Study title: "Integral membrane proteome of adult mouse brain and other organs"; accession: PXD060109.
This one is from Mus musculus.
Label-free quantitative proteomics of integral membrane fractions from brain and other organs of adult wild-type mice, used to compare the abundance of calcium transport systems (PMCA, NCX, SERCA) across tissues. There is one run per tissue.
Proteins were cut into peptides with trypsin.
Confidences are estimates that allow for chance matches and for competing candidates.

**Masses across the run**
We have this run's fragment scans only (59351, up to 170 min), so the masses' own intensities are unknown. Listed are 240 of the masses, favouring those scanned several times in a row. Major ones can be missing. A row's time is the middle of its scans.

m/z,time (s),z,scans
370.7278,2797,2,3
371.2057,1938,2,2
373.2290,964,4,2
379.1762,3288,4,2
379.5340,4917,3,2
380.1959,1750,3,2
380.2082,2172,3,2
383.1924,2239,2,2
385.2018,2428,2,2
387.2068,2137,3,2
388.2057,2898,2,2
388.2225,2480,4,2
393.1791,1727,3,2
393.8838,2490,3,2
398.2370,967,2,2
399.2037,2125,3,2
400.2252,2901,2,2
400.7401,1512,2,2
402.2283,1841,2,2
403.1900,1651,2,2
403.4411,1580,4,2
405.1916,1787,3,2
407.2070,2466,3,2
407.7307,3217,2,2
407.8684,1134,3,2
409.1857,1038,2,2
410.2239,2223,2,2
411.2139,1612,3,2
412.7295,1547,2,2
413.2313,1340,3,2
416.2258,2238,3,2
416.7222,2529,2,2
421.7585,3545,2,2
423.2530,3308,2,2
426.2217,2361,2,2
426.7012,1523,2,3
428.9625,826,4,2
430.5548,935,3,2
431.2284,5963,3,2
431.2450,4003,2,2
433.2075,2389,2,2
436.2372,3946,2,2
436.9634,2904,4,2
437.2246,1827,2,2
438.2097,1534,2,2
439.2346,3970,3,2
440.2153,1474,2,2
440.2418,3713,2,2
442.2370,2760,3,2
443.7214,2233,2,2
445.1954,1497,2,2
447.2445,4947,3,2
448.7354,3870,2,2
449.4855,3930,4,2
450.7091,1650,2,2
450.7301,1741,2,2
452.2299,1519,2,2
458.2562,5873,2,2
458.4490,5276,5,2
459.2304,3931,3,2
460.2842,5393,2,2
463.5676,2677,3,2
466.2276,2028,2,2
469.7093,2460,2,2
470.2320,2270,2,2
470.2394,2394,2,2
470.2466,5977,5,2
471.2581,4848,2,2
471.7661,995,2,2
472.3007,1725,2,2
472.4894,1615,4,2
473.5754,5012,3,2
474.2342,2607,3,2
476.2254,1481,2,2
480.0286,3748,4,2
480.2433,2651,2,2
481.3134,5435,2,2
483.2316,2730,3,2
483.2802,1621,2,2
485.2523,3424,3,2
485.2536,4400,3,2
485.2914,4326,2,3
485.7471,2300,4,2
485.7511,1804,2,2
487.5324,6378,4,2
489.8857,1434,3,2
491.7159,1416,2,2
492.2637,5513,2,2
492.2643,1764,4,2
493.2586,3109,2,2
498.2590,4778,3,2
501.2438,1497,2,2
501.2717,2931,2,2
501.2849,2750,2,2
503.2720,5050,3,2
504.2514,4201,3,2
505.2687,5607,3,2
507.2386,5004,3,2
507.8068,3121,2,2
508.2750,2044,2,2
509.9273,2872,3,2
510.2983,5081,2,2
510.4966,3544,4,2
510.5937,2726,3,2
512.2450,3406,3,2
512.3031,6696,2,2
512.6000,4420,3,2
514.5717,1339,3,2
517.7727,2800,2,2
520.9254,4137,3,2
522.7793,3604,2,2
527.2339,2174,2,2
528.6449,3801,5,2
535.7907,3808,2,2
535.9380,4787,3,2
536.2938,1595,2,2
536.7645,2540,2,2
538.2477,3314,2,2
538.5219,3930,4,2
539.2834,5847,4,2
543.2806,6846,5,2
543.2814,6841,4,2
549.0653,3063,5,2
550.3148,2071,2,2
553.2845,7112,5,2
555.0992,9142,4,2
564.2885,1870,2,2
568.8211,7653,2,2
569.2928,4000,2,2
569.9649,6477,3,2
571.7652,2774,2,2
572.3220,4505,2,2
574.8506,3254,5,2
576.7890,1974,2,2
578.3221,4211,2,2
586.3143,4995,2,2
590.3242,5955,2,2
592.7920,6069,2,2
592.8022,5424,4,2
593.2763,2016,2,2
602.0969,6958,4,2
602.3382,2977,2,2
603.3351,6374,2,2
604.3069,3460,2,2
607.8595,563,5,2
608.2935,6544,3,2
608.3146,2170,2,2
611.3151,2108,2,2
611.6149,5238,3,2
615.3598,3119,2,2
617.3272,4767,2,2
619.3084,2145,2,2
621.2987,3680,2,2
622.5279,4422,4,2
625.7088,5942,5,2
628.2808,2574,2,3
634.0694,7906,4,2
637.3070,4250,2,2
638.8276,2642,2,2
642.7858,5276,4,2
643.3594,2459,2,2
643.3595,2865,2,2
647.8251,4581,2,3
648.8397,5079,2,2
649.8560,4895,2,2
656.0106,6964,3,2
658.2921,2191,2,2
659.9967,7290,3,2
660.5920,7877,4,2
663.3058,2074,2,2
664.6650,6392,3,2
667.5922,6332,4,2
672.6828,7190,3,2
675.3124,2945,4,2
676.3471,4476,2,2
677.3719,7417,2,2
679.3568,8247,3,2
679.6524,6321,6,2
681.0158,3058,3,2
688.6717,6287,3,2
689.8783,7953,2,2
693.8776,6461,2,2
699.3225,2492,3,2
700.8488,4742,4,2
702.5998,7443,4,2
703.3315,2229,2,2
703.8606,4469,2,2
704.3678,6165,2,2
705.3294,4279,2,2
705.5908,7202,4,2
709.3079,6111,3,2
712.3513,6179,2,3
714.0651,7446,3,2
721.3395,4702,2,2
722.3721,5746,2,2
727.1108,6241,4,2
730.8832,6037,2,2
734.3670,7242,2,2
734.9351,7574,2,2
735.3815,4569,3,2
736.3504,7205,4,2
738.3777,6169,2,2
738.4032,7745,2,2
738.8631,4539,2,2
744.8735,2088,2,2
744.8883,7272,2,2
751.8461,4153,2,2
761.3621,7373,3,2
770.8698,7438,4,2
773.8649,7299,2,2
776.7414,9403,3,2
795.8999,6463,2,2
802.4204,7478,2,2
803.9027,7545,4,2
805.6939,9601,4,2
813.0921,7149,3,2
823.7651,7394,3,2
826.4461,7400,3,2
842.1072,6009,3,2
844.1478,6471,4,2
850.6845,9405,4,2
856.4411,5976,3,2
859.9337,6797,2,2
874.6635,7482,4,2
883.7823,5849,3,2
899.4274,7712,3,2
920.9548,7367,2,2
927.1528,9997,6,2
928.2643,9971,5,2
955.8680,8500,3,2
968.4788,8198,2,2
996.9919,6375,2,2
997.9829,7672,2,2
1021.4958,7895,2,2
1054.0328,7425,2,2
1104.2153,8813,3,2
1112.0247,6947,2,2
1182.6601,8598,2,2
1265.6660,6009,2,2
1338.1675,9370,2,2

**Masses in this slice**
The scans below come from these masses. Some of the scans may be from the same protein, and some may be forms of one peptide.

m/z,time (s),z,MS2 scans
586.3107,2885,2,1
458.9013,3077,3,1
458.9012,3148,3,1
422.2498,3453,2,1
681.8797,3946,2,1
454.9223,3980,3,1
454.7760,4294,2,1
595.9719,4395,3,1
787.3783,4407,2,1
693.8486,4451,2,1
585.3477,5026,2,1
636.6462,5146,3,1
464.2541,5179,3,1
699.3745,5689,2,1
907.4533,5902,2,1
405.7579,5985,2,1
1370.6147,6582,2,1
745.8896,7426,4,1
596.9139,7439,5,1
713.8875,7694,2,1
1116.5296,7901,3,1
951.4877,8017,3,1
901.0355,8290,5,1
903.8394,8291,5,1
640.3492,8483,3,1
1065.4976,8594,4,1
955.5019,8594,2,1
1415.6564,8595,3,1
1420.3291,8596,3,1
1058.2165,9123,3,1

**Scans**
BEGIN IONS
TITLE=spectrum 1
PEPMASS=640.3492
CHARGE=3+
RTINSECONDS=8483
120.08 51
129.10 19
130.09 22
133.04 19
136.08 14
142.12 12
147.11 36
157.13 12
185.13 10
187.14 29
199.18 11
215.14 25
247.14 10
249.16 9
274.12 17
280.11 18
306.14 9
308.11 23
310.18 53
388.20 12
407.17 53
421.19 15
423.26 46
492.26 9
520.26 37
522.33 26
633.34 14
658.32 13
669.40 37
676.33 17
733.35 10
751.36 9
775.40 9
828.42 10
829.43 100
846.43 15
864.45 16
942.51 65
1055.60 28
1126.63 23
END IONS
Marked peaks: y1 +K 147.11, y2 +Y 310.18, y3 +L 423.26, y4 +V 522.33, y5 +F 669.40, y6 +C[Carbamidomethyl] 829.43, y7 +L 942.51, y8 +L 1055.60, y9 +A 1126.63, b2 +IT 215.14, b9 864.45, y1-18 129.10, y1-17 130.09, b7-18 676.33, b8-18 775.40, b9-18 846.43, a2 187.14, int. AL-28 157.13, int. AL 185.13, int. FV 247.14, int. LC[Carbamidomethyl] 274.12, int. C[Carbamidomethyl]F-28 280.11, int. TGF 306.14, int. C[Carbamidomethyl]F 308.11, int. C[Carbamidomethyl]FV 407.17, int. LC[Carbamidomethyl]F 421.19, int. LC[Carbamidomethyl]FV 520.26, imm(F) 120.08, imm(C(cam)) 133.04, imm(Y) 136.08
Suggested sequence: ITGFSTSVALLC[Carbamidomethyl]FVLYK
Reliability: high

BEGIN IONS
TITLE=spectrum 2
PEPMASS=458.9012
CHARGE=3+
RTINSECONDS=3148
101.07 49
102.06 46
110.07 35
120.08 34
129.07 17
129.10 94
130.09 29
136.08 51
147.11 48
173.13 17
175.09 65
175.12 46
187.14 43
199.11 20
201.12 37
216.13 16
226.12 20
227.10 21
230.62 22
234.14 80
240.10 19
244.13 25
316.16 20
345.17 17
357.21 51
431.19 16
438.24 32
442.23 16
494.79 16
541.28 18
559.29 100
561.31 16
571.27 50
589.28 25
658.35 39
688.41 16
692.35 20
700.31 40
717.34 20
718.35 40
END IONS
Marked peaks: y1 +K 147.11, y2 +S 234.14, y4(2+) +PE 230.62, y5 +E 589.28, y6 +Q 717.34, b2 +KD 244.13, b3 +I 357.21, b4 +W[Oxidation] 559.29, b5 +V 658.35, y1-18 129.10, y1-17 130.09, y3-18 345.17, y4-18 442.23, y6-17 700.31, b2-18 226.12, b2-17 227.10, b4-18 541.28, a2 216.13, int. IW[Oxidation] 316.16, int. DIW[Oxidation] 431.19, imm(Q) 101.07, imm(E) 102.06
Suggested sequence: KDIW[Oxidation]VQEPESK
Reliability: fairly high

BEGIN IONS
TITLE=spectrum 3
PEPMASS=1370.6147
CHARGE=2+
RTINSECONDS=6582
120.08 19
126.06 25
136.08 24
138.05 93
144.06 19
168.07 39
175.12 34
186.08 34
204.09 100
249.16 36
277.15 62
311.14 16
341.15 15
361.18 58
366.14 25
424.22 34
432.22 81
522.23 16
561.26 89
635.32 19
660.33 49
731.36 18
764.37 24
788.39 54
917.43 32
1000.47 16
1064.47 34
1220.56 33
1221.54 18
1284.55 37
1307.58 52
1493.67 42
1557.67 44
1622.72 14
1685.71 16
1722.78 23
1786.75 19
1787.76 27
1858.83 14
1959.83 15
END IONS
Marked peaks: y1 +R 175.12, y3 +GE 361.18, y4 +A 432.22, y5 +E 561.26, y6 +V 660.33, y7 +A 731.36, y8 +G 788.39, y9 +E 917.43, y10 +M[Oxidation] 1064.47, y12 +GY 1284.55, y14 +WS 1557.67, y15 +Q 1685.71, y16 +T 1786.75, b2 +IY 277.15, b3 +F 424.22, y10-64 1000.47, y13-64 1307.58, y14-64 1493.67, y16-64 1722.78, b6-18 635.32, b7-18 764.37, a2 249.16, int. YF 311.14, imm(F) 120.08, imm(Y) 136.08, y16+i 1787.76
Suggested sequence: IYFAGTETATQWSGYM[Oxidation]EGAVEAGER
Reliability: high

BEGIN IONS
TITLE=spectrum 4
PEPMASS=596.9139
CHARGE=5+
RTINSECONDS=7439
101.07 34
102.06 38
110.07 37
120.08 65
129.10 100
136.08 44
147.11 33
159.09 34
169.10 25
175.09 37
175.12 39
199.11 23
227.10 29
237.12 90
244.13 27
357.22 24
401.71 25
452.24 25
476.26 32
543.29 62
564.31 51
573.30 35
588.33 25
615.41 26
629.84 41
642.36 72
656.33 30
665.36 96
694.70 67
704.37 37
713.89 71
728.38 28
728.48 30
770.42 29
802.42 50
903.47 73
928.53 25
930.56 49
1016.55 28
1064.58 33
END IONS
Marked peaks: y1 +R 175.12, y5 665.36, y6 +H 802.42, y6(2+) 401.71, y7 +T 903.47, y7(2+) 452.24, y8 +I 1016.55, y9(2+) +E 573.30, y10(2+) +L 629.84, y12(2+) +PA 713.89, y12(3+) 476.26, y18(3+) 694.70, b2 +KD 244.13, b3 +I 357.22, b4 +W 543.29, b5 +V 642.36, b6 +Q 770.42, b2-17 227.10, int. PA 169.10, imm(Q) 101.07, imm(E) 102.06, imm(H) 110.07, imm(F) 120.08, imm(W) 159.09
Suggested sequence: KDIWVQEPESKDVPALEITHTFLER
Reliability: high

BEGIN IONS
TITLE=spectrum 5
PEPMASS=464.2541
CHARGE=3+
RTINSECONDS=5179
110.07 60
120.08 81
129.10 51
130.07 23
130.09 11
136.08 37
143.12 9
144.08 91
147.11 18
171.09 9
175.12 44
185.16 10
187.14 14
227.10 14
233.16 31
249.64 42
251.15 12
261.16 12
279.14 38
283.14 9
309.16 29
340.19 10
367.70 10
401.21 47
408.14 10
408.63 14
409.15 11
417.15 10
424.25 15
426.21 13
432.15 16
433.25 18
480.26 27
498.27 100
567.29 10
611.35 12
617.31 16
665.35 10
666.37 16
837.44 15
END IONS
Marked peaks: y1 +R 175.12, y3 +PE 401.21, y4 +P 498.27, y4(2+) 249.64, y5 +L 611.35, y7 +PE 837.44, b2 +[Formyl]-IH 279.14, b3 +F 426.21, y4-18 480.26, a2 251.15, int. PE 227.10, int. PEL 340.19, imm(H) 110.07, imm(F) 120.08
Suggested sequence: [Formyl]-IHFKPELPPER
Reliability: fairly high

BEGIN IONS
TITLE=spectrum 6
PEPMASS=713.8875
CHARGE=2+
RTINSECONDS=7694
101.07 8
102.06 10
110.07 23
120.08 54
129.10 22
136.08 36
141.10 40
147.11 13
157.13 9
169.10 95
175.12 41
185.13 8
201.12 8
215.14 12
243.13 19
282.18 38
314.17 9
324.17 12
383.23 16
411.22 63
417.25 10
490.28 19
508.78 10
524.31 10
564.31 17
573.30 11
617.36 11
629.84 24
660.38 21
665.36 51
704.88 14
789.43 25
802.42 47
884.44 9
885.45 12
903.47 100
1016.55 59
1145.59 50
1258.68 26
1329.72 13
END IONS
Compared with scan 4, the neutral mass is about 1553.77 Da lighter. The peaks in common include scan 4's y1, y5, y6, y7, y8, y9(2+) and y10(2+).
Marked peaks: y1 +R 175.12, y3 +LE 417.25, y5 +TF 665.36, y6 +H 802.42, y7 +T 903.47, y8 +I 1016.55, y8(2+) 508.78, y9 +E 1145.59, y9(2+) 573.30, y10 +L 1258.68, y10(2+) 629.84, y11 +A 1329.72, b2 +PA 169.10, b3 +L 282.18, b4 +E 411.22, b5 +I 524.31, y7-18 885.45, a2 141.10, a4 383.23, p-18(2+) 704.88, int. AL-28 157.13, int. AL 185.13, int. IT 215.14, int. LE 243.13, int. ALE 314.17, imm(E) 102.06, imm(H) 110.07, imm(F) 120.08
Suggested sequence: PALEITHTFLER
Reliability: high

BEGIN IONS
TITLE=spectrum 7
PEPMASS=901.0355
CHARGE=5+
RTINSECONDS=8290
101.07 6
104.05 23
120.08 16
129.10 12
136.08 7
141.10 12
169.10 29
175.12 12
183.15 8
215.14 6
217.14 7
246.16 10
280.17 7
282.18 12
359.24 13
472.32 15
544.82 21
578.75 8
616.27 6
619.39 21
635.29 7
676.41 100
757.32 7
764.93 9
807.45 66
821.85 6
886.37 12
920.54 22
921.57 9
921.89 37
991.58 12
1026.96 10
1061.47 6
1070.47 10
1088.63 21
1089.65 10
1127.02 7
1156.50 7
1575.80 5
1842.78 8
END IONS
Marked peaks: y1 +R 175.12, y2 +A 246.16, y3 +L 359.24, y4 +I 472.32, y5 +F 619.39, y6 +G 676.41, y7 +M 807.45, y8 +I 920.54, y9 +A 991.58, y10 +P 1088.63, y10(2+) 544.82, y15 1575.80, b2(2+) +KK 129.10, b9 1156.50, b9(2+) 578.75, b10(2+) +I 635.29, b12(2+) +ED 757.32, b13(2+) +E 821.85, b14(2+) +E 886.37, b15 +A 1842.78, b15(2+) 921.89, b17(2+) +PI 1026.96, b18(2+) +S 1070.47, b19(2+) +I 1127.02, b18-18(2+) 1061.47, int. AP-28 141.10, int. AP 169.10, int. IT 215.14, int. API 282.18, imm(M) 104.05, imm(F) 120.08, imm(Y) 136.08
Suggested sequence: KKDYC[Carbamidomethyl]GC[Carbamidomethyl]MIIEDEEAPISITLDDTKPDGSMPAIMGFILAR
Reliability: high

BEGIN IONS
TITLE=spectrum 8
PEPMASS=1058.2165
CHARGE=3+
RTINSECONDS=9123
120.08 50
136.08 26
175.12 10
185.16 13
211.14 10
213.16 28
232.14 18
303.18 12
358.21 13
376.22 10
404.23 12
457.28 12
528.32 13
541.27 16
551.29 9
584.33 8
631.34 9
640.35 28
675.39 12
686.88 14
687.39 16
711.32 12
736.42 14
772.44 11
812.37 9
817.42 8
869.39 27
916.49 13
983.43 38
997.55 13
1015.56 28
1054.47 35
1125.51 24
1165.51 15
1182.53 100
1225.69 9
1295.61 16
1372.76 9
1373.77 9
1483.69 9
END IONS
Marked peaks: y1 +R 175.12, y2 +G 232.14, y3 +A 303.18, y4 +T 404.23, y5 +F 551.29, y6 +C[Carbamidomethyl] 711.32, y7 +T 812.37, y8 +G 869.39, y9 +N 983.43, y10 +A 1054.47, y11 +A 1125.51, y12 +G 1182.53, y13 +I 1295.61, y15 +ST 1483.69, b2 +VL 213.16, b3 +Y 376.22, b6 +PAS 631.34, b7 +W 817.42, b8 +V 916.49, b9 +V 1015.56, b11 +PL 1225.69, b12 +F 1372.76, b3-18 358.21, b9-18 997.55, a2 185.16, int. PL 211.14, int. VPLF 457.28, int. PLFVA 528.32, int. PASWV 541.27, int. PASWVV 640.35, int. PLFVAF 675.39, imm(F) 120.08, imm(Y) 136.08, b12+i 1373.77
Suggested sequence: VLYPASWVVPLFVAFSTIGAANGTC[Carbamidomethyl]FTAGR
Reliability: high

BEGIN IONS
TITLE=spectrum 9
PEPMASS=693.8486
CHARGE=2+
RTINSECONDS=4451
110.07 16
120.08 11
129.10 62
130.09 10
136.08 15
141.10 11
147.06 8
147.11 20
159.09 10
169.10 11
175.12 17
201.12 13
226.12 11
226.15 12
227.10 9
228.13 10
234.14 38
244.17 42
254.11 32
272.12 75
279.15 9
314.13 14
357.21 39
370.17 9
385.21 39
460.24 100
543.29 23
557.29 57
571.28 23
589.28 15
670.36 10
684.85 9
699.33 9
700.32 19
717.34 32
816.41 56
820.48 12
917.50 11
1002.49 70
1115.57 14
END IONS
Marked peaks: y1 +K 147.11, y2 +S 234.14, y4 +PE 460.24, y5 +E 589.28, y6 +Q 717.34, y7 +V 816.41, y8 +W 1002.49, y9 +I 1115.57, b2 +K[Formyl]D 272.12, b3 +I 385.21, b5 +WV 670.36, y1-17 130.09, y6-18 699.33, y6-17 700.32, b2-18 254.11, a1 129.10, a3 357.21, int. EP 227.10, int. VQ 228.13, int. PES 314.13, imm(W) 159.09
Suggested sequence: K[Formyl]DIWVQEPESK
Reliability: low
Next best: [Formyl]-KDIWVQEPESK (low)
These differ only in where the modification sits.

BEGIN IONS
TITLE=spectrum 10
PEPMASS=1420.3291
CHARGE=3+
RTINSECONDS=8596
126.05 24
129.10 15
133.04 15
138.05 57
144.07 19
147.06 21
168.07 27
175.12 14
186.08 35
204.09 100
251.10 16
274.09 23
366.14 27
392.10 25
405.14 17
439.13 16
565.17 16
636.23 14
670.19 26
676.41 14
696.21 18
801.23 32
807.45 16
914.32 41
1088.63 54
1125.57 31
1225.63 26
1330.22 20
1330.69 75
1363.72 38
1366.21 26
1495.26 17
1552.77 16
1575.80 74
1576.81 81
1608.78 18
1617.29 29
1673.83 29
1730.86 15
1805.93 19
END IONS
Marked peaks: none made
Suggested sequence: no peptide assigned

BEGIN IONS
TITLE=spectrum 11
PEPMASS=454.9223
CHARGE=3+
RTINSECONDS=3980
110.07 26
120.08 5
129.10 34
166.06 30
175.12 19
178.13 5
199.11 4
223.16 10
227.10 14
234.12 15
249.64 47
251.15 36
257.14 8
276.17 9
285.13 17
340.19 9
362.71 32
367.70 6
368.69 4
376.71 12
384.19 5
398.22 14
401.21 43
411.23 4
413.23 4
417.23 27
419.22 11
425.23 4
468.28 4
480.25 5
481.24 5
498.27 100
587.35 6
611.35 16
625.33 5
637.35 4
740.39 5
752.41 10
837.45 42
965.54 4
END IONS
Compared with scan 5, the neutral mass is about 28.00 Da lighter. Recurring here: scan 5's y1, y3, y4, y4(2+), y5 and y7. Moved by the same mass: that scan's b2 to 251.15, b3 to 398.22.
Marked peaks: y1 +R 175.12, y3 +PE 401.21, y4 +P 498.27, y4(2+) 249.64, y5 +L 611.35, y6 +E 740.39, y7 +P 837.45, y7(2+) 419.22, y8 +K 965.54, y10(2+) +HF 625.33, y10(3+) 417.23, b2 +IH 251.15, b3 +F 398.22, b6 +KPE 752.41, b6(2+) 376.71, y3-17 384.19, y4-18 480.25, y4-17 481.24, b6-18(2+) 367.70, a2 223.16, int. PE-28 199.11, int. PE 227.10, int. HF-28 257.14, int. FK 276.17, int. HF 285.13, int. PEL 340.19, int. HFK 413.23, int. KPEL 468.28, imm(H) 110.07, imm(F) 120.08
Suggested sequence: IHFKPELPPER
Reliability: high

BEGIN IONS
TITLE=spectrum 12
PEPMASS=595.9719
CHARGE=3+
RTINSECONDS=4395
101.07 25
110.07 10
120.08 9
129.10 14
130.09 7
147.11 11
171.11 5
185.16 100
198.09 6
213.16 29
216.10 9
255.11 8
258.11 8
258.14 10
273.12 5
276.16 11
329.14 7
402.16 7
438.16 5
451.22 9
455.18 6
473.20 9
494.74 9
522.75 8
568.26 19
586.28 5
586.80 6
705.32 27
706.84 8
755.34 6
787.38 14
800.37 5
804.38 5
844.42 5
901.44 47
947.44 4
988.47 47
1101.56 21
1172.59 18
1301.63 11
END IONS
Marked peaks: y1 +K 147.11, y2 +E 276.16, y4 +YE 568.26, y5 +H 705.32, y6 +V 804.38, y7 +P 901.44, y7(2+) 451.22, y8 +S 988.47, y8(2+) 494.74, y9 +L 1101.56, y10 +A 1172.59, y10(2+) 586.80, y11 +E 1301.63, y14(2+) +GSQ 787.38, b2 +VL 213.16, y1-18 129.10, y1-17 130.09, y2-18 258.14, a2 185.16, int. LG 171.11, int. SQ-18 198.09, int. SQ 216.10, int. GSQ-18 255.11, int. QE 258.11, int. GSQ 273.12, int. QEA 329.14, int. GSQE 402.16, int. PVHYEE 755.34, imm(Q) 101.07, imm(H) 110.07
Suggested sequence: VLGSQEALSPVHYEEK
Reliability: high

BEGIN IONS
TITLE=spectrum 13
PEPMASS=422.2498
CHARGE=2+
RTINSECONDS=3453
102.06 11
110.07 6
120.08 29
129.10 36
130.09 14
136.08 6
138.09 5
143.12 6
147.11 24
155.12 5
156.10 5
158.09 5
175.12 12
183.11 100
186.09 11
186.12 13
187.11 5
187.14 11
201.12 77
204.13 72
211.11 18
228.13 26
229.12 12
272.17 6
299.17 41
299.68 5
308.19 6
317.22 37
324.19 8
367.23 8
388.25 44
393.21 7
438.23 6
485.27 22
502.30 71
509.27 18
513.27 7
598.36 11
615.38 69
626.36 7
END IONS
Marked peaks: y1 +K 147.11, y2 +G 204.13, y3 +L 317.22, y4 +A 388.25, y5 +N 502.30, y6 +L 615.38, y6(2+) 308.19, b2 +EV 229.12, y1-18 129.10, y1-17 130.09, y2-18 186.12, y2-17 187.11, y5-17 485.27, y6-17 598.36, y6-17(2+) 299.68, b2-18 211.11, b3-18 324.19, b4-18 438.23, b5-18 509.27, a1 102.06, a2 201.12, int. NA-28 158.09, int. NA 186.09, int. LN 228.13, int. LNA 299.17
Suggested sequence: EVLNALGK
Reliability: high

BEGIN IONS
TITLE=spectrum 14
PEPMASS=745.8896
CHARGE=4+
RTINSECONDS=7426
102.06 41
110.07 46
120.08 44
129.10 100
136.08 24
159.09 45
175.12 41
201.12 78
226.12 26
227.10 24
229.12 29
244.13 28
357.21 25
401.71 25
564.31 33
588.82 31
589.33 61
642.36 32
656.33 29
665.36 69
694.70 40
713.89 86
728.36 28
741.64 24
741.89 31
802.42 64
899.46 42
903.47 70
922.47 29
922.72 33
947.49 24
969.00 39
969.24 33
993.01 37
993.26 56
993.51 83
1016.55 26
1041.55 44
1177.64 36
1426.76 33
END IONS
Same neutral mass as scan 4, at another charge and at about the same time. Shared peaks include that scan's y1, y5, y6, y6(2+), y7, y8, y12(2+) and y18(3+).
Marked peaks: y1 +R 175.12, y4 +FLE 564.31, y5 +T 665.36, y6 +H 802.42, y6(2+) 401.71, y7 +T 903.47, y8 +I 1016.55, y12 1426.76, y12(2+) 713.89, y18(2+) 1041.55, y18(3+) 694.70, b2 +KD 244.13, b3 +I 357.21, b5 +WV 642.36, b7 +QE 899.46, b12(2+) 728.36, b2-18 226.12, b2-17 227.10, p-17(4+) 741.64, int. DI-28 201.12, int. DI 229.12, int. PESKDV 656.33, imm(E) 102.06, imm(H) 110.07, imm(F) 120.08, imm(W) 159.09, p-17(4+)+i 741.89
Suggested sequence: KDIWVQEPESKDVPALEITHTFLER
Reliability: high

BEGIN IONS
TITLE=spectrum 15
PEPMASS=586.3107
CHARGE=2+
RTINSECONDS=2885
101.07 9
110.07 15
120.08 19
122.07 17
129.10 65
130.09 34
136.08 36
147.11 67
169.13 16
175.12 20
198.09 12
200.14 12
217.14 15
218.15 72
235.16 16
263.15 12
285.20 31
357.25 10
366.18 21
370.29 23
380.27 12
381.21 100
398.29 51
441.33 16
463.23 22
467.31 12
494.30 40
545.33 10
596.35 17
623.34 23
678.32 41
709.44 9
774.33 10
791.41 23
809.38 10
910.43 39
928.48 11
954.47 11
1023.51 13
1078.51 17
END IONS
Marked peaks: y1 +K 147.11, y2 +A 218.15, y3 +Y 381.21, y4 +L 494.30, y5 +E 623.34, y6 +C[Trioxidation] 774.33, b2 +RK 285.20, b3 +I 398.29, b5 +C[Trioxidation]E 678.32, b6 +L 791.41, b7 +Y 954.47, y1-18 129.10, y1-17 130.09, y2-18 200.14, b3-18 380.27, a3 370.29, imm(Y) 136.08
Suggested sequence: RKIC[Trioxidation]ELYAK
Reliability: low
Next best: RKLC[Trioxidation]ELYAK (low)
Mass alone cannot separate the I and L versions.

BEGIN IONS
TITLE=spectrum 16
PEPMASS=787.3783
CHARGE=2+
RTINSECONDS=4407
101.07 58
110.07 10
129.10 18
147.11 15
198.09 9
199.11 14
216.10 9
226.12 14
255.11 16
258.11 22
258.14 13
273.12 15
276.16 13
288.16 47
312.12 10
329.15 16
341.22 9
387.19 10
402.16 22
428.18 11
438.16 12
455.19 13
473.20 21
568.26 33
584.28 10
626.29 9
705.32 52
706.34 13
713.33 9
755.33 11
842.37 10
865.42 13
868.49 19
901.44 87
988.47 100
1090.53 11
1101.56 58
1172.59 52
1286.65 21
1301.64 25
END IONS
Relative to scan 12, the neutral mass is about 212.15 Da lighter. The peaks in common include that scan's y2, y4, y5, y7, y8, y9, y10 and y11.
Marked peaks: y1 +K 147.11, y2 +E 276.16, y4 +YE 568.26, y5 +H 705.32, y7 +PV 901.44, y8 +S 988.47, y9 +L 1101.56, y10 +A 1172.59, y11 +E 1301.64, b3 +GSQ 273.12, b4 +E 402.16, b5 +A 473.20, y1-18 129.10, y2-18 258.14, y3-18 387.19, b3-18 255.11, b5-18 455.19, int. SQ-18 198.09, int. SQ 216.10, int. QE 258.11, int. QEA 329.15, int. PVHYE 626.29, int. PVHYEE 755.33, imm(Q) 101.07, imm(H) 110.07
Suggested sequence: GSQEALSPVHYEEK
Reliability: high

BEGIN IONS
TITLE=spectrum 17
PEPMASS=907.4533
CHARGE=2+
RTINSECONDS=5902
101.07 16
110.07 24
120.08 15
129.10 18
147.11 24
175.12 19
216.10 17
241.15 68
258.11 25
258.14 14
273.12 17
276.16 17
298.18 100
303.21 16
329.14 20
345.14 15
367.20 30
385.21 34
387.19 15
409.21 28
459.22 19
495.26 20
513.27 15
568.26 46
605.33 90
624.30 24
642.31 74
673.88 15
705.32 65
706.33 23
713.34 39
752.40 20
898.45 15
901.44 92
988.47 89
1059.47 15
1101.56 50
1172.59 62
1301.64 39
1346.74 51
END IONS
Against scan 12, the neutral mass is about 28.00 Da heavier. Shared peaks include scan 12's y2, y4, y5, y7, y8, y9, y10 and y11. Shifted by that mass: scan 12's b2 to 241.15.
Marked peaks: y1 +K 147.11, y2 +E 276.16, y4 +YE 568.26, y5 +H 705.32, y7 +PV 901.44, y8 +S 988.47, y9 +L 1101.56, y10 +A 1172.59, y11 +E 1301.64, b2 +[Formyl]-VL 241.15, b3 +G 298.18, b4 +S 385.21, b5 +Q 513.27, b6 +E 642.31, b7 +A 713.34, y1-18 129.10, y2-18 258.14, y3-18 387.19, b4-18 367.20, b5-18 495.26, b6-18 624.30, p-18(2+) 898.45, int. SQ 216.10, int. QE 258.11, int. GSQ 273.12, int. QEA 329.14, int. SQE 345.14, imm(Q) 101.07, imm(H) 110.07
Suggested sequence: [Formyl]-VLGSQEALSPVHYEEK
Reliability: fairly high

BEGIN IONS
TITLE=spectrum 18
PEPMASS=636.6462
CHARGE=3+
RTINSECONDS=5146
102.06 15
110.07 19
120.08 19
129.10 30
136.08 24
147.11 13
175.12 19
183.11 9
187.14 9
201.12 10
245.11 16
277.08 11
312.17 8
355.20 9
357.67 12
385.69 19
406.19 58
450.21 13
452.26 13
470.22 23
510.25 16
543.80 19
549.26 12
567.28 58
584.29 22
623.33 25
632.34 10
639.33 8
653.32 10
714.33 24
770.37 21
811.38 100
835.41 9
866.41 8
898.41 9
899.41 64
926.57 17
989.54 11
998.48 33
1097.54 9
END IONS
Marked peaks: y2 +PE 245.11, y6 714.33, y6(2+) 357.67, y7 +P 811.38, y7(2+) 406.19, b4 510.25, b5 +L 623.33, b5(2+) 312.17, b6 +M[Oxidation] 770.37, b6(2+) 385.69, b7 +E 899.41, b7(2+) 450.21, b8 +V 998.48, b9 +V 1097.54, y4-18 470.22, b7-64 835.41, int. M[Oxidation]E 277.08, int. PEK 355.20, int. PPEKD 567.28, imm(E) 102.06, imm(H) 110.07
Suggested sequence: HLQMLM[Oxidation]EVVPPEKDPE
Reliability: high

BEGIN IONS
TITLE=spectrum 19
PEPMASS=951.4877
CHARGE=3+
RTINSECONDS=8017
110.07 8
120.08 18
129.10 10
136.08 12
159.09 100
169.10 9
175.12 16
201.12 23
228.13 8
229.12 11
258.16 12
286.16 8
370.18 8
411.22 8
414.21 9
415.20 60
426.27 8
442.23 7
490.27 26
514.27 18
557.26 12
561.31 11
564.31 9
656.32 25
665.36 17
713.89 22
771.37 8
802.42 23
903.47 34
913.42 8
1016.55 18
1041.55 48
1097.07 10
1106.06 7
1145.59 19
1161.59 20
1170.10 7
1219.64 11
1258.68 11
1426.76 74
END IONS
Relative to scan 14, this peptide measures about 128.09 Da lighter. The peaks in common include scan 14's y4, y5, y6, y7, y8, y12, y12(2+) and y18(2+). Shifted by that mass: that scan's b5 to 514.27 (b4 here), b7 to 771.37 (b6 here).
Marked peaks: y1 +R 175.12, y4 +FLE 564.31, y5 +T 665.36, y6 +H 802.42, y7 +T 903.47, y8 +I 1016.55, y9 +E 1145.59, y10 +L 1258.68, y12 +PA 1426.76, y12(2+) 713.89, y18(2+) 1041.55, y19(2+) +E 1106.06, y20(2+) +Q 1170.10, y21(2+) +V 1219.64, b2 +DI 229.12, b3 +W 415.20, b4 +V 514.27, b6 +QE 771.37, y19-18(2+) 1097.07, y20-17(2+) 1161.59, a2 201.12, int. PA 169.10, int. VQ 228.13, int. WV-28 258.16, int. WV 286.16, int. PALE 411.22, int. WVQ 414.21, int. PESKD 557.26, int. PESKDV 656.32, imm(H) 110.07, imm(F) 120.08, imm(W) 159.09
Suggested sequence: DIWVQEPESKDVPALEITHTFLER
Reliability: high

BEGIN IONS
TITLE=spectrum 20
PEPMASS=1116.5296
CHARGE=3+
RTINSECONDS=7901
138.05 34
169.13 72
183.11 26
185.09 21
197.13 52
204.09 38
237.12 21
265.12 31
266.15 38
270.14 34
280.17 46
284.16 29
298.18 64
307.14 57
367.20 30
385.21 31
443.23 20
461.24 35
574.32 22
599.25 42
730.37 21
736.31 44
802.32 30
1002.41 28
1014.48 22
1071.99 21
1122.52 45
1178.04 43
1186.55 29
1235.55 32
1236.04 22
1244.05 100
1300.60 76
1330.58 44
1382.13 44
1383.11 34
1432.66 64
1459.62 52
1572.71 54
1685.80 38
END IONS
Marked peaks: y2 +C[Carbamidomethyl]K 307.14, y4 +YE 599.25, y5 +H 736.31, y7 +HE 1002.41, y10 +TLN 1330.58, y11 +E 1459.62, y12 +I 1572.71, y13 +I 1685.80, y16(2+) +DNI 1014.48, y17(2+) +D 1071.99, y18(2+) +T 1122.52, y19(2+) +Q 1186.55, y20(2+) +D 1244.05, y21(2+) +I 1300.60, y22(2+) +Y 1382.13, y23(2+) +T 1432.66, b4 385.21, y19-17(2+) 1178.04, y20-17(2+) 1235.55, b2-18 183.11, b3-18 270.14, b4-18 367.20, int. PV-28 169.13, int. SP 185.09, int. PV 197.13, int. TY-28 237.12, int. TY 265.12, int. SPV-18 266.15, int. PVT-18 280.17, int. SPV 284.16, int. PVT 298.18, int. PVTY 461.24, int. PVTYI 574.32
Suggested sequence: LSSPVTYIDQTDDNIIIETLNHEHYEC[Carbamidomethyl]K
Reliability: high

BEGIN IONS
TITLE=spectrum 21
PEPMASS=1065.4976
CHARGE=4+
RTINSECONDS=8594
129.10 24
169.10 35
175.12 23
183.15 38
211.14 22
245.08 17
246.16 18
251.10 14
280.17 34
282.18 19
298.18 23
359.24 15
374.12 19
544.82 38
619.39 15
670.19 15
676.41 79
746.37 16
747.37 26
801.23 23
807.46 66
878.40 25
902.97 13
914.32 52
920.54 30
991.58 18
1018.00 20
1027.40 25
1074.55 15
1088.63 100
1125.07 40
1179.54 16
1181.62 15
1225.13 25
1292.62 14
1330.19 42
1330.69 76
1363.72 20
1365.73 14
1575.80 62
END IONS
Against scan 7, this peptide measures about 242.18 Da lighter. Shared peaks include that scan's y5, y6, y7, y8, y9, y10, y10(2+) and y15. Moved by the same mass: scan 7's b9 to 914.32 (b7 here).
Marked peaks: y1 +R 175.12, y2 +A 246.16, y3 +L 359.24, y5 +FI 619.39, y6 +G 676.41, y7 +M 807.46, y8 +I 920.54, y9 +A 991.58, y10 +P 1088.63, y10(2+) 544.82, y13 +GSM 1363.72, y15 +PD 1575.80, y17(2+) +TK 902.97, y19(2+) +DD 1018.00, y20(2+) +L 1074.55, y21(2+) +T 1125.07, y22(2+) +I 1181.62, y23(2+) +S 1225.13, y25(2+) +PI 1330.19, y26(2+) +A 1365.73, b5 670.19, b6 +M 801.23, b7 +I 914.32, b8 +I 1027.40, a2 251.10, int. AP 169.10, int. PI-28 183.15, int. PI 211.14, int. ED 245.08, int. PIS-18 280.17, int. API 282.18, int. PIS 298.18, int. EDE 374.12, y25(2+)+i 1330.69
Suggested sequence: DYC[Carbamidomethyl]GC[Propionamide]MIIEDEEAPISITLDDTKPDGSMPAIMGFILAR
Reliability: medium

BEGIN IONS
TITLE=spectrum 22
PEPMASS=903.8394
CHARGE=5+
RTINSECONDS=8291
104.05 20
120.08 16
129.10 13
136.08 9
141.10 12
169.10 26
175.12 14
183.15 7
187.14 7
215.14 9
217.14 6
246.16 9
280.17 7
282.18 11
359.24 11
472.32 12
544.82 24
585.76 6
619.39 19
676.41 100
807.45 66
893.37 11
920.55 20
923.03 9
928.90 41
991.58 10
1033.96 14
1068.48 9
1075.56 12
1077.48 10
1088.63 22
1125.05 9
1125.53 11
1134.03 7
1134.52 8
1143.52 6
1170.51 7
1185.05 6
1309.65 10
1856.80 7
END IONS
Marked peaks: none made
Suggested sequence: no confident match

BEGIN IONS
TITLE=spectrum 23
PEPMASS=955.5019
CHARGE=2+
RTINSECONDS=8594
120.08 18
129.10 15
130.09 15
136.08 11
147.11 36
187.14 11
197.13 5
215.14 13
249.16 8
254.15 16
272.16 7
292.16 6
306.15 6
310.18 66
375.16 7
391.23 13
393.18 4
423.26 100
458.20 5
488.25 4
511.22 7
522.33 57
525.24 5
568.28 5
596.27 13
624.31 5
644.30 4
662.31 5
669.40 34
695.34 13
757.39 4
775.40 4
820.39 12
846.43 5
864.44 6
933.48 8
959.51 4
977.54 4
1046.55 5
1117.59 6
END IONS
Relative to scan 1, the neutral mass is about 9.04 Da lighter. The peaks in common include scan 1's b2, b9, y1, y2, y3, y4 and y5. Shifted by that mass: scan 1's y6 to 820.39, y7 to 933.48, y8 to 1046.55, y9 to 1117.59.
Marked peaks: y1 +K 147.11, y2 +Y 310.18, y3 +L 423.26, y4 +V 522.33, y5 +F 669.40, y6 +C[Trioxidation] 820.39, y7 +L 933.48, y8 +L 1046.55, y9 +A 1117.59, b2 +IT 215.14, b3 +G 272.16, b9 864.44, b10 +L 977.54, y1-18 129.10, y1-17 130.09, y2-18 292.16, b2-18 197.13, b3-18 254.15, b5-18 488.25, b8-18 775.40, b9-18 846.43, b10-18 959.51, a2 187.14, int. TGF 306.15, int. TGFS 393.18, int. LC[Trioxidation]FV 511.22, int. LLC[Trioxidation]F 525.24, imm(F) 120.08, imm(Y) 136.08
Suggested sequence: ITGFSTSVALLC[Trioxidation]FVLYK
Reliability: fairly high

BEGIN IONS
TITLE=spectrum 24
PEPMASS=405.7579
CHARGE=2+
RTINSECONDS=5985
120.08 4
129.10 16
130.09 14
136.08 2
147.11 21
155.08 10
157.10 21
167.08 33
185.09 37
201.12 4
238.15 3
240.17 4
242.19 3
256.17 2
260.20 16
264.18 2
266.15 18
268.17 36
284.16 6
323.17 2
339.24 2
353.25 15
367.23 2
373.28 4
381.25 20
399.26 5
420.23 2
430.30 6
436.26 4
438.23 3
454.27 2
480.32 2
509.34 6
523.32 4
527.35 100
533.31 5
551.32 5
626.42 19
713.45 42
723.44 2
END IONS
Marked peaks: y1 +K 147.11, y2 +L 260.20, y3 +L 373.28, y4 +G 430.30, y5 +P 527.35, y5(2+) 264.18, y6 +V 626.42, y7 +S 713.45, b2 +PS 185.09, b3 +V 284.16, b5 +PG 438.23, b6 +L 551.32, y1-18 129.10, y1-17 130.09, y2-18 242.19, b2-18 167.08, b3-18 266.15, b5-18 420.23, b6-18 533.31, a2 157.10, a3 256.17, a6 523.32, int. PG 155.08, int. PGL 268.17, int. VPGL 367.23, int. PGLL 381.25
Suggested sequence: PSVPGLLK
Reliability: high

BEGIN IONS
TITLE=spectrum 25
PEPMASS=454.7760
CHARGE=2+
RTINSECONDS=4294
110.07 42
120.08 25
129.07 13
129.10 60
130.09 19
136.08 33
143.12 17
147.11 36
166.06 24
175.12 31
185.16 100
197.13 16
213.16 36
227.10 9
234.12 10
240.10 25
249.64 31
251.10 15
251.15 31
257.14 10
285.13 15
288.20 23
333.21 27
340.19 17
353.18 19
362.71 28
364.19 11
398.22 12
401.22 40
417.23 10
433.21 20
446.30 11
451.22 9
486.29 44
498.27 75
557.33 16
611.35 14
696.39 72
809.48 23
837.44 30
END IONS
Marked peaks: y1 +K 147.11, y3 +SV 333.21, y4 +I 446.30, y6 +SY 696.39, y7 +L 809.48, b2 +VL 213.16, y1-18 129.10, y1-17 130.09, y6-17(2+) 340.19, a2 185.16, int. LSY 364.19, int. SYIS 451.22, imm(Y) 136.08
Suggested sequence: VLSYISVK
Reliability: high
Another precursor seems to contribute: IHFKPELPPER (3+), giving y1 175.12, b2 251.15, b3 398.22, y3 401.22, y4 498.27, y5 611.35, y7 837.44

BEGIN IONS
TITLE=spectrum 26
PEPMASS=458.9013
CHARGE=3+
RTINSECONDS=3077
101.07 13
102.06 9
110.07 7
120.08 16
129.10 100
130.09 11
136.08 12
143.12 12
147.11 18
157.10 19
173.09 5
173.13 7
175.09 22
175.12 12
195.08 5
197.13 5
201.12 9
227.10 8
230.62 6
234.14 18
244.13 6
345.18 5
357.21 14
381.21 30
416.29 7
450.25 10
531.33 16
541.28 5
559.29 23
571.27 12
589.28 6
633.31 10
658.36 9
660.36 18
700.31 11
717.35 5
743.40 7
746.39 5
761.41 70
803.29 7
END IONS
Same precursor as scan 2. Recurring here: scan 2's b3, b4, b5, y1, y2, y4(2+), y5 and y6.
Marked peaks: y1 +K 147.11, y2 +S 234.14, y4(2+) +PE 230.62, y5 +E 589.28, y6 +Q 717.35, b2 +KD 244.13, b3 +I 357.21, b4 +W[Oxidation] 559.29, b5 +V 658.36, b9(2+) 571.27, y1-18 129.10, y1-17 130.09, y3-18 345.18, y3-18(2+) 173.09, y6-17 700.31, b2-17 227.10, b4-18 541.28, imm(Q) 101.07, imm(E) 102.06
Suggested sequence: KDIW[Oxidation]VQEPESK
Reliability: fairly high

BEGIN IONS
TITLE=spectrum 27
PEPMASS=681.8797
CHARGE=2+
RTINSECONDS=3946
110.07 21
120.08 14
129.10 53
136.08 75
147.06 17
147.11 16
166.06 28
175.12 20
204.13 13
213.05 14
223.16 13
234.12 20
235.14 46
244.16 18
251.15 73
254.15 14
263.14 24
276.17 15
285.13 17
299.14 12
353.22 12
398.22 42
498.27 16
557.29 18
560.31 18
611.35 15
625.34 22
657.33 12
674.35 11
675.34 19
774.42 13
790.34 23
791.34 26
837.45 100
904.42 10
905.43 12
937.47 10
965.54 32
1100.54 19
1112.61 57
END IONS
The same neutral mass as scan 11, at another charge. The peaks in common include scan 11's b2, b3, y1, y4, y5, y7, y8 and y10(2+).
Marked peaks: y1 +R 175.12, y4 +PPE 498.27, y5 +L 611.35, y7 +PE 837.45, y8 +K 965.54, y9 +F 1112.61, y10(2+) +H 625.34, b2 +IH 251.15, b3 +F 398.22, a2 223.16, int. FK 276.17, int. HF 285.13, imm(H) 110.07, imm(F) 120.08
Suggested sequence: IHFKPELPPER
Reliability: high

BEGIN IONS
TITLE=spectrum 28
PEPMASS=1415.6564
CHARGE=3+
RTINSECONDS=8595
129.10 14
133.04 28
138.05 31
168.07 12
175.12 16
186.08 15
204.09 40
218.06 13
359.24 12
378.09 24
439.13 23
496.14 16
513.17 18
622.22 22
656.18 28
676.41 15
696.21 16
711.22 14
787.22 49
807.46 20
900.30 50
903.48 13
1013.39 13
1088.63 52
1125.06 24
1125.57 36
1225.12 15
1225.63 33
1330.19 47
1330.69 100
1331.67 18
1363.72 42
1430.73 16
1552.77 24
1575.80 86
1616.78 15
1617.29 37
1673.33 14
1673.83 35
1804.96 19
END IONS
Relative to scan 7, the neutral mass is about 256.19 Da lighter. Shared peaks include scan 7's y1, y3, y6, y7, y10 and y15. Moved by the same mass: that scan's b9 to 900.30 (b7 here).
Marked peaks: y1 +R 175.12, y3 +LA 359.24, y6 +GFI 676.41, y7 +M 807.46, y10 +PAI 1088.63, y13 +GSM 1363.72, y15 +PD 1575.80, y17 +TK 1804.96, y21(2+) 1125.06, y23(2+) +SI 1225.12, y25(2+) +PI 1330.19, y30(2+) 1616.78, y31(2+) +I 1673.33, b3 +DYC[Carbamidomethyl] 439.13, b4 +G 496.14, b5 +C[Carbamidomethyl] 656.18, b6 +M 787.22, b7 +I 900.30, b8 +I 1013.39, int. C[Carbamidomethyl]G 218.06, int. C[Carbamidomethyl]GC[Carbamidomethyl] 378.09, imm(C(cam)) 133.04, y21(2+)+i 1125.57, y23(2+)+i 1225.63, y25(2+)+i 1330.69, y30(2+)+i 1617.29, y31(2+)+i 1673.83
Suggested sequence: DYC[Carbamidomethyl]GC[Carbamidomethyl]MIIEDEEAPISITLDDTKPDGSMPAIMGFILAR
Reliability: fairly high

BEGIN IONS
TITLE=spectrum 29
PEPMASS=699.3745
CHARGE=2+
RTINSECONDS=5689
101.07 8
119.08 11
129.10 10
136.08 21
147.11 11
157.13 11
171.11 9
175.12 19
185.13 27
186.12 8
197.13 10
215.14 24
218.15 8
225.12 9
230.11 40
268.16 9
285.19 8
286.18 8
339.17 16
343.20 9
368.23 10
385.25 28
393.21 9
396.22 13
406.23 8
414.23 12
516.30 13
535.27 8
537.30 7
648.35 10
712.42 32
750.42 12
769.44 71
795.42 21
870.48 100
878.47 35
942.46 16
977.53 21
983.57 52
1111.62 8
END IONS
Marked peaks: y1 +K 147.11, y2 +A 218.15, y5 +FTA 537.30, y7 +NV 750.42, y8 +Q 878.47, y9 +V 977.53, b2 +LG 171.11, y1-18 129.10, imm(Q) 101.07, imm(Y) 136.08
Suggested sequence: LGSYVQNVFTAAK
Reliability: high
Another precursor seems to contribute: LATQLTGPVMPIR (2+), giving y1 175.12, b2 185.13, b3 286.18, y3 385.25, b4 414.23, y4 516.30, y6 712.42, y7 769.44, y8 870.48, y9 983.57, y10 1111.62

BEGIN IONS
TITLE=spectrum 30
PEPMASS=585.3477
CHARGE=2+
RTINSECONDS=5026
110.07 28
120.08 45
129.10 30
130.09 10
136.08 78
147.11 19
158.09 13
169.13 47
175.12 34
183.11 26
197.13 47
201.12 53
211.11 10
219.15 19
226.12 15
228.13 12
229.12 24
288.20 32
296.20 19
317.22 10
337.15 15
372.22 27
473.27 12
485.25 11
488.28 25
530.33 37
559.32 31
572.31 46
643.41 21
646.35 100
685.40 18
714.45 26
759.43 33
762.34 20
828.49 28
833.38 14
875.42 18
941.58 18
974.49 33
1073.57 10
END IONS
Relative to scan 13, this peptide measures about 326.20 Da heavier. The peaks in common include scan 13's b2 and y1. Moved by the same mass: that scan's y2 to 530.33 (y5 here), y3 to 643.41 (y6 here), y4 to 714.45 (y7 here), y5 to 828.49 (y8 here), y6 to 941.58 (y9 here).
Marked peaks: y1 +K 147.11, y3 +VA 317.22, y5 +GK[Formyl] 530.33, y6 +L 643.41, y7 +A 714.45, y8 +N 828.49, y9 +L 941.58, b2 +EV 229.12, y1-18 129.10, y1-17 130.09, b2-18 211.11, a2 201.12
Suggested sequence: EVLNALGK[Formyl]VAK
Reliability: fairly high

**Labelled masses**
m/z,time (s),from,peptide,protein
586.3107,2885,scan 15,RKIC[Trioxidation]ELYAK (I or L uncertain),Maoa (or a close relative)
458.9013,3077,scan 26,KDIW[Oxidation]VQEPESK,Maoa
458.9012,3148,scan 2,KDIW[Oxidation]VQEPESK,Maoa
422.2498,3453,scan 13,EVLNALGK,Maoa
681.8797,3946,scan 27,IHFKPELPPER,Maoa
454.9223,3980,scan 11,IHFKPELPPER,Maoa
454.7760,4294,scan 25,VLSYISVK,Slc7a9
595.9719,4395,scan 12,VLGSQEALSPVHYEEK,Maoa
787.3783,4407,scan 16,GSQEALSPVHYEEK,Maoa
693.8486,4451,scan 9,K[Formyl]DIWVQEPESK (site uncertain),Maoa
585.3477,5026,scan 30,EVLNALGK[Formyl]VAK,Maoa
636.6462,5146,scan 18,HLQMLM[Oxidation]EVVPPEKDPE,Slc7a9
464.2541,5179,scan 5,[Formyl]-IHFKPELPPER,Maoa
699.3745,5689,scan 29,LGSYVQNVFTAAK,Slc7a9
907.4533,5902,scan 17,[Formyl]-VLGSQEALSPVHYEEK,Maoa
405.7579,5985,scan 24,PSVPGLLK,Maoa (or a close relative)
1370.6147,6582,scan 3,IYFAGTETATQWSGYM[Oxidation]EGAVEAGER,Maoa
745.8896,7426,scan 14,KDIWVQEPESKDVPALEITHTFLER,Maoa
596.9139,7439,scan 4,KDIWVQEPESKDVPALEITHTFLER,Maoa
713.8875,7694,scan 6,PALEITHTFLER,Maoa
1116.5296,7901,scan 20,LSSPVTYIDQTDDNIIIETLNHEHYEC[Carbamidomethyl]K,Maoa
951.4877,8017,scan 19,DIWVQEPESKDVPALEITHTFLER,Maoa
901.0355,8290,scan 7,KKDYC[Carbamidomethyl]GC[Carbamidomethyl]MIIEDEEAPISITLDDTKPDGSMPAIMGFILAR,Maoa
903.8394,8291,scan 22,unassigned,-
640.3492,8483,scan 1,ITGFSTSVALLC[Carbamidomethyl]FVLYK,Maoa
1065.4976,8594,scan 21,DYC[Carbamidomethyl]GC[Propionamide]MIIEDEEAPISITLDDTKPDGSMPAIMGFILAR (uncertain),"Maoa, if the peptide is right"
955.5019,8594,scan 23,ITGFSTSVALLC[Trioxidation]FVLYK,Maoa
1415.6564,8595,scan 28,DYC[Carbamidomethyl]GC[Carbamidomethyl]MIIEDEEAPISITLDDTKPDGSMPAIMGFILAR,Maoa
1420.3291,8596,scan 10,unassigned,-
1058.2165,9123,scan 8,VLYPASWVVPLFVAFSTIGAANGTC[Carbamidomethyl]FTAGR,Slc7a9

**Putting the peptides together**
- Scans 1, 2, 3, 4, 5, 6, 7, 9, 11, 12, 13, 14, 15, 16, 17, 19, 20, 23, 24, 26, 27, 28 and 30: 16 peptides of Amine oxidase [flavin-containing] A (Maoa, Q64133). These scans cover residues 240-267, 281-291, 317-356, 371-395, 430-454, 458-493 and 496-520 of its 526 residues. 2 of the peptides could also come from a close relative. Scan 21 may belong here too.
- Scans 8, 18, 25 and 29: 4 peptides of b(0,+)-type amino acid transporter 1 (Slc7a9, Q9QXA6). These scans cover residues 172-184, 297-326, 340-347 and 472-487 of its 487 residues.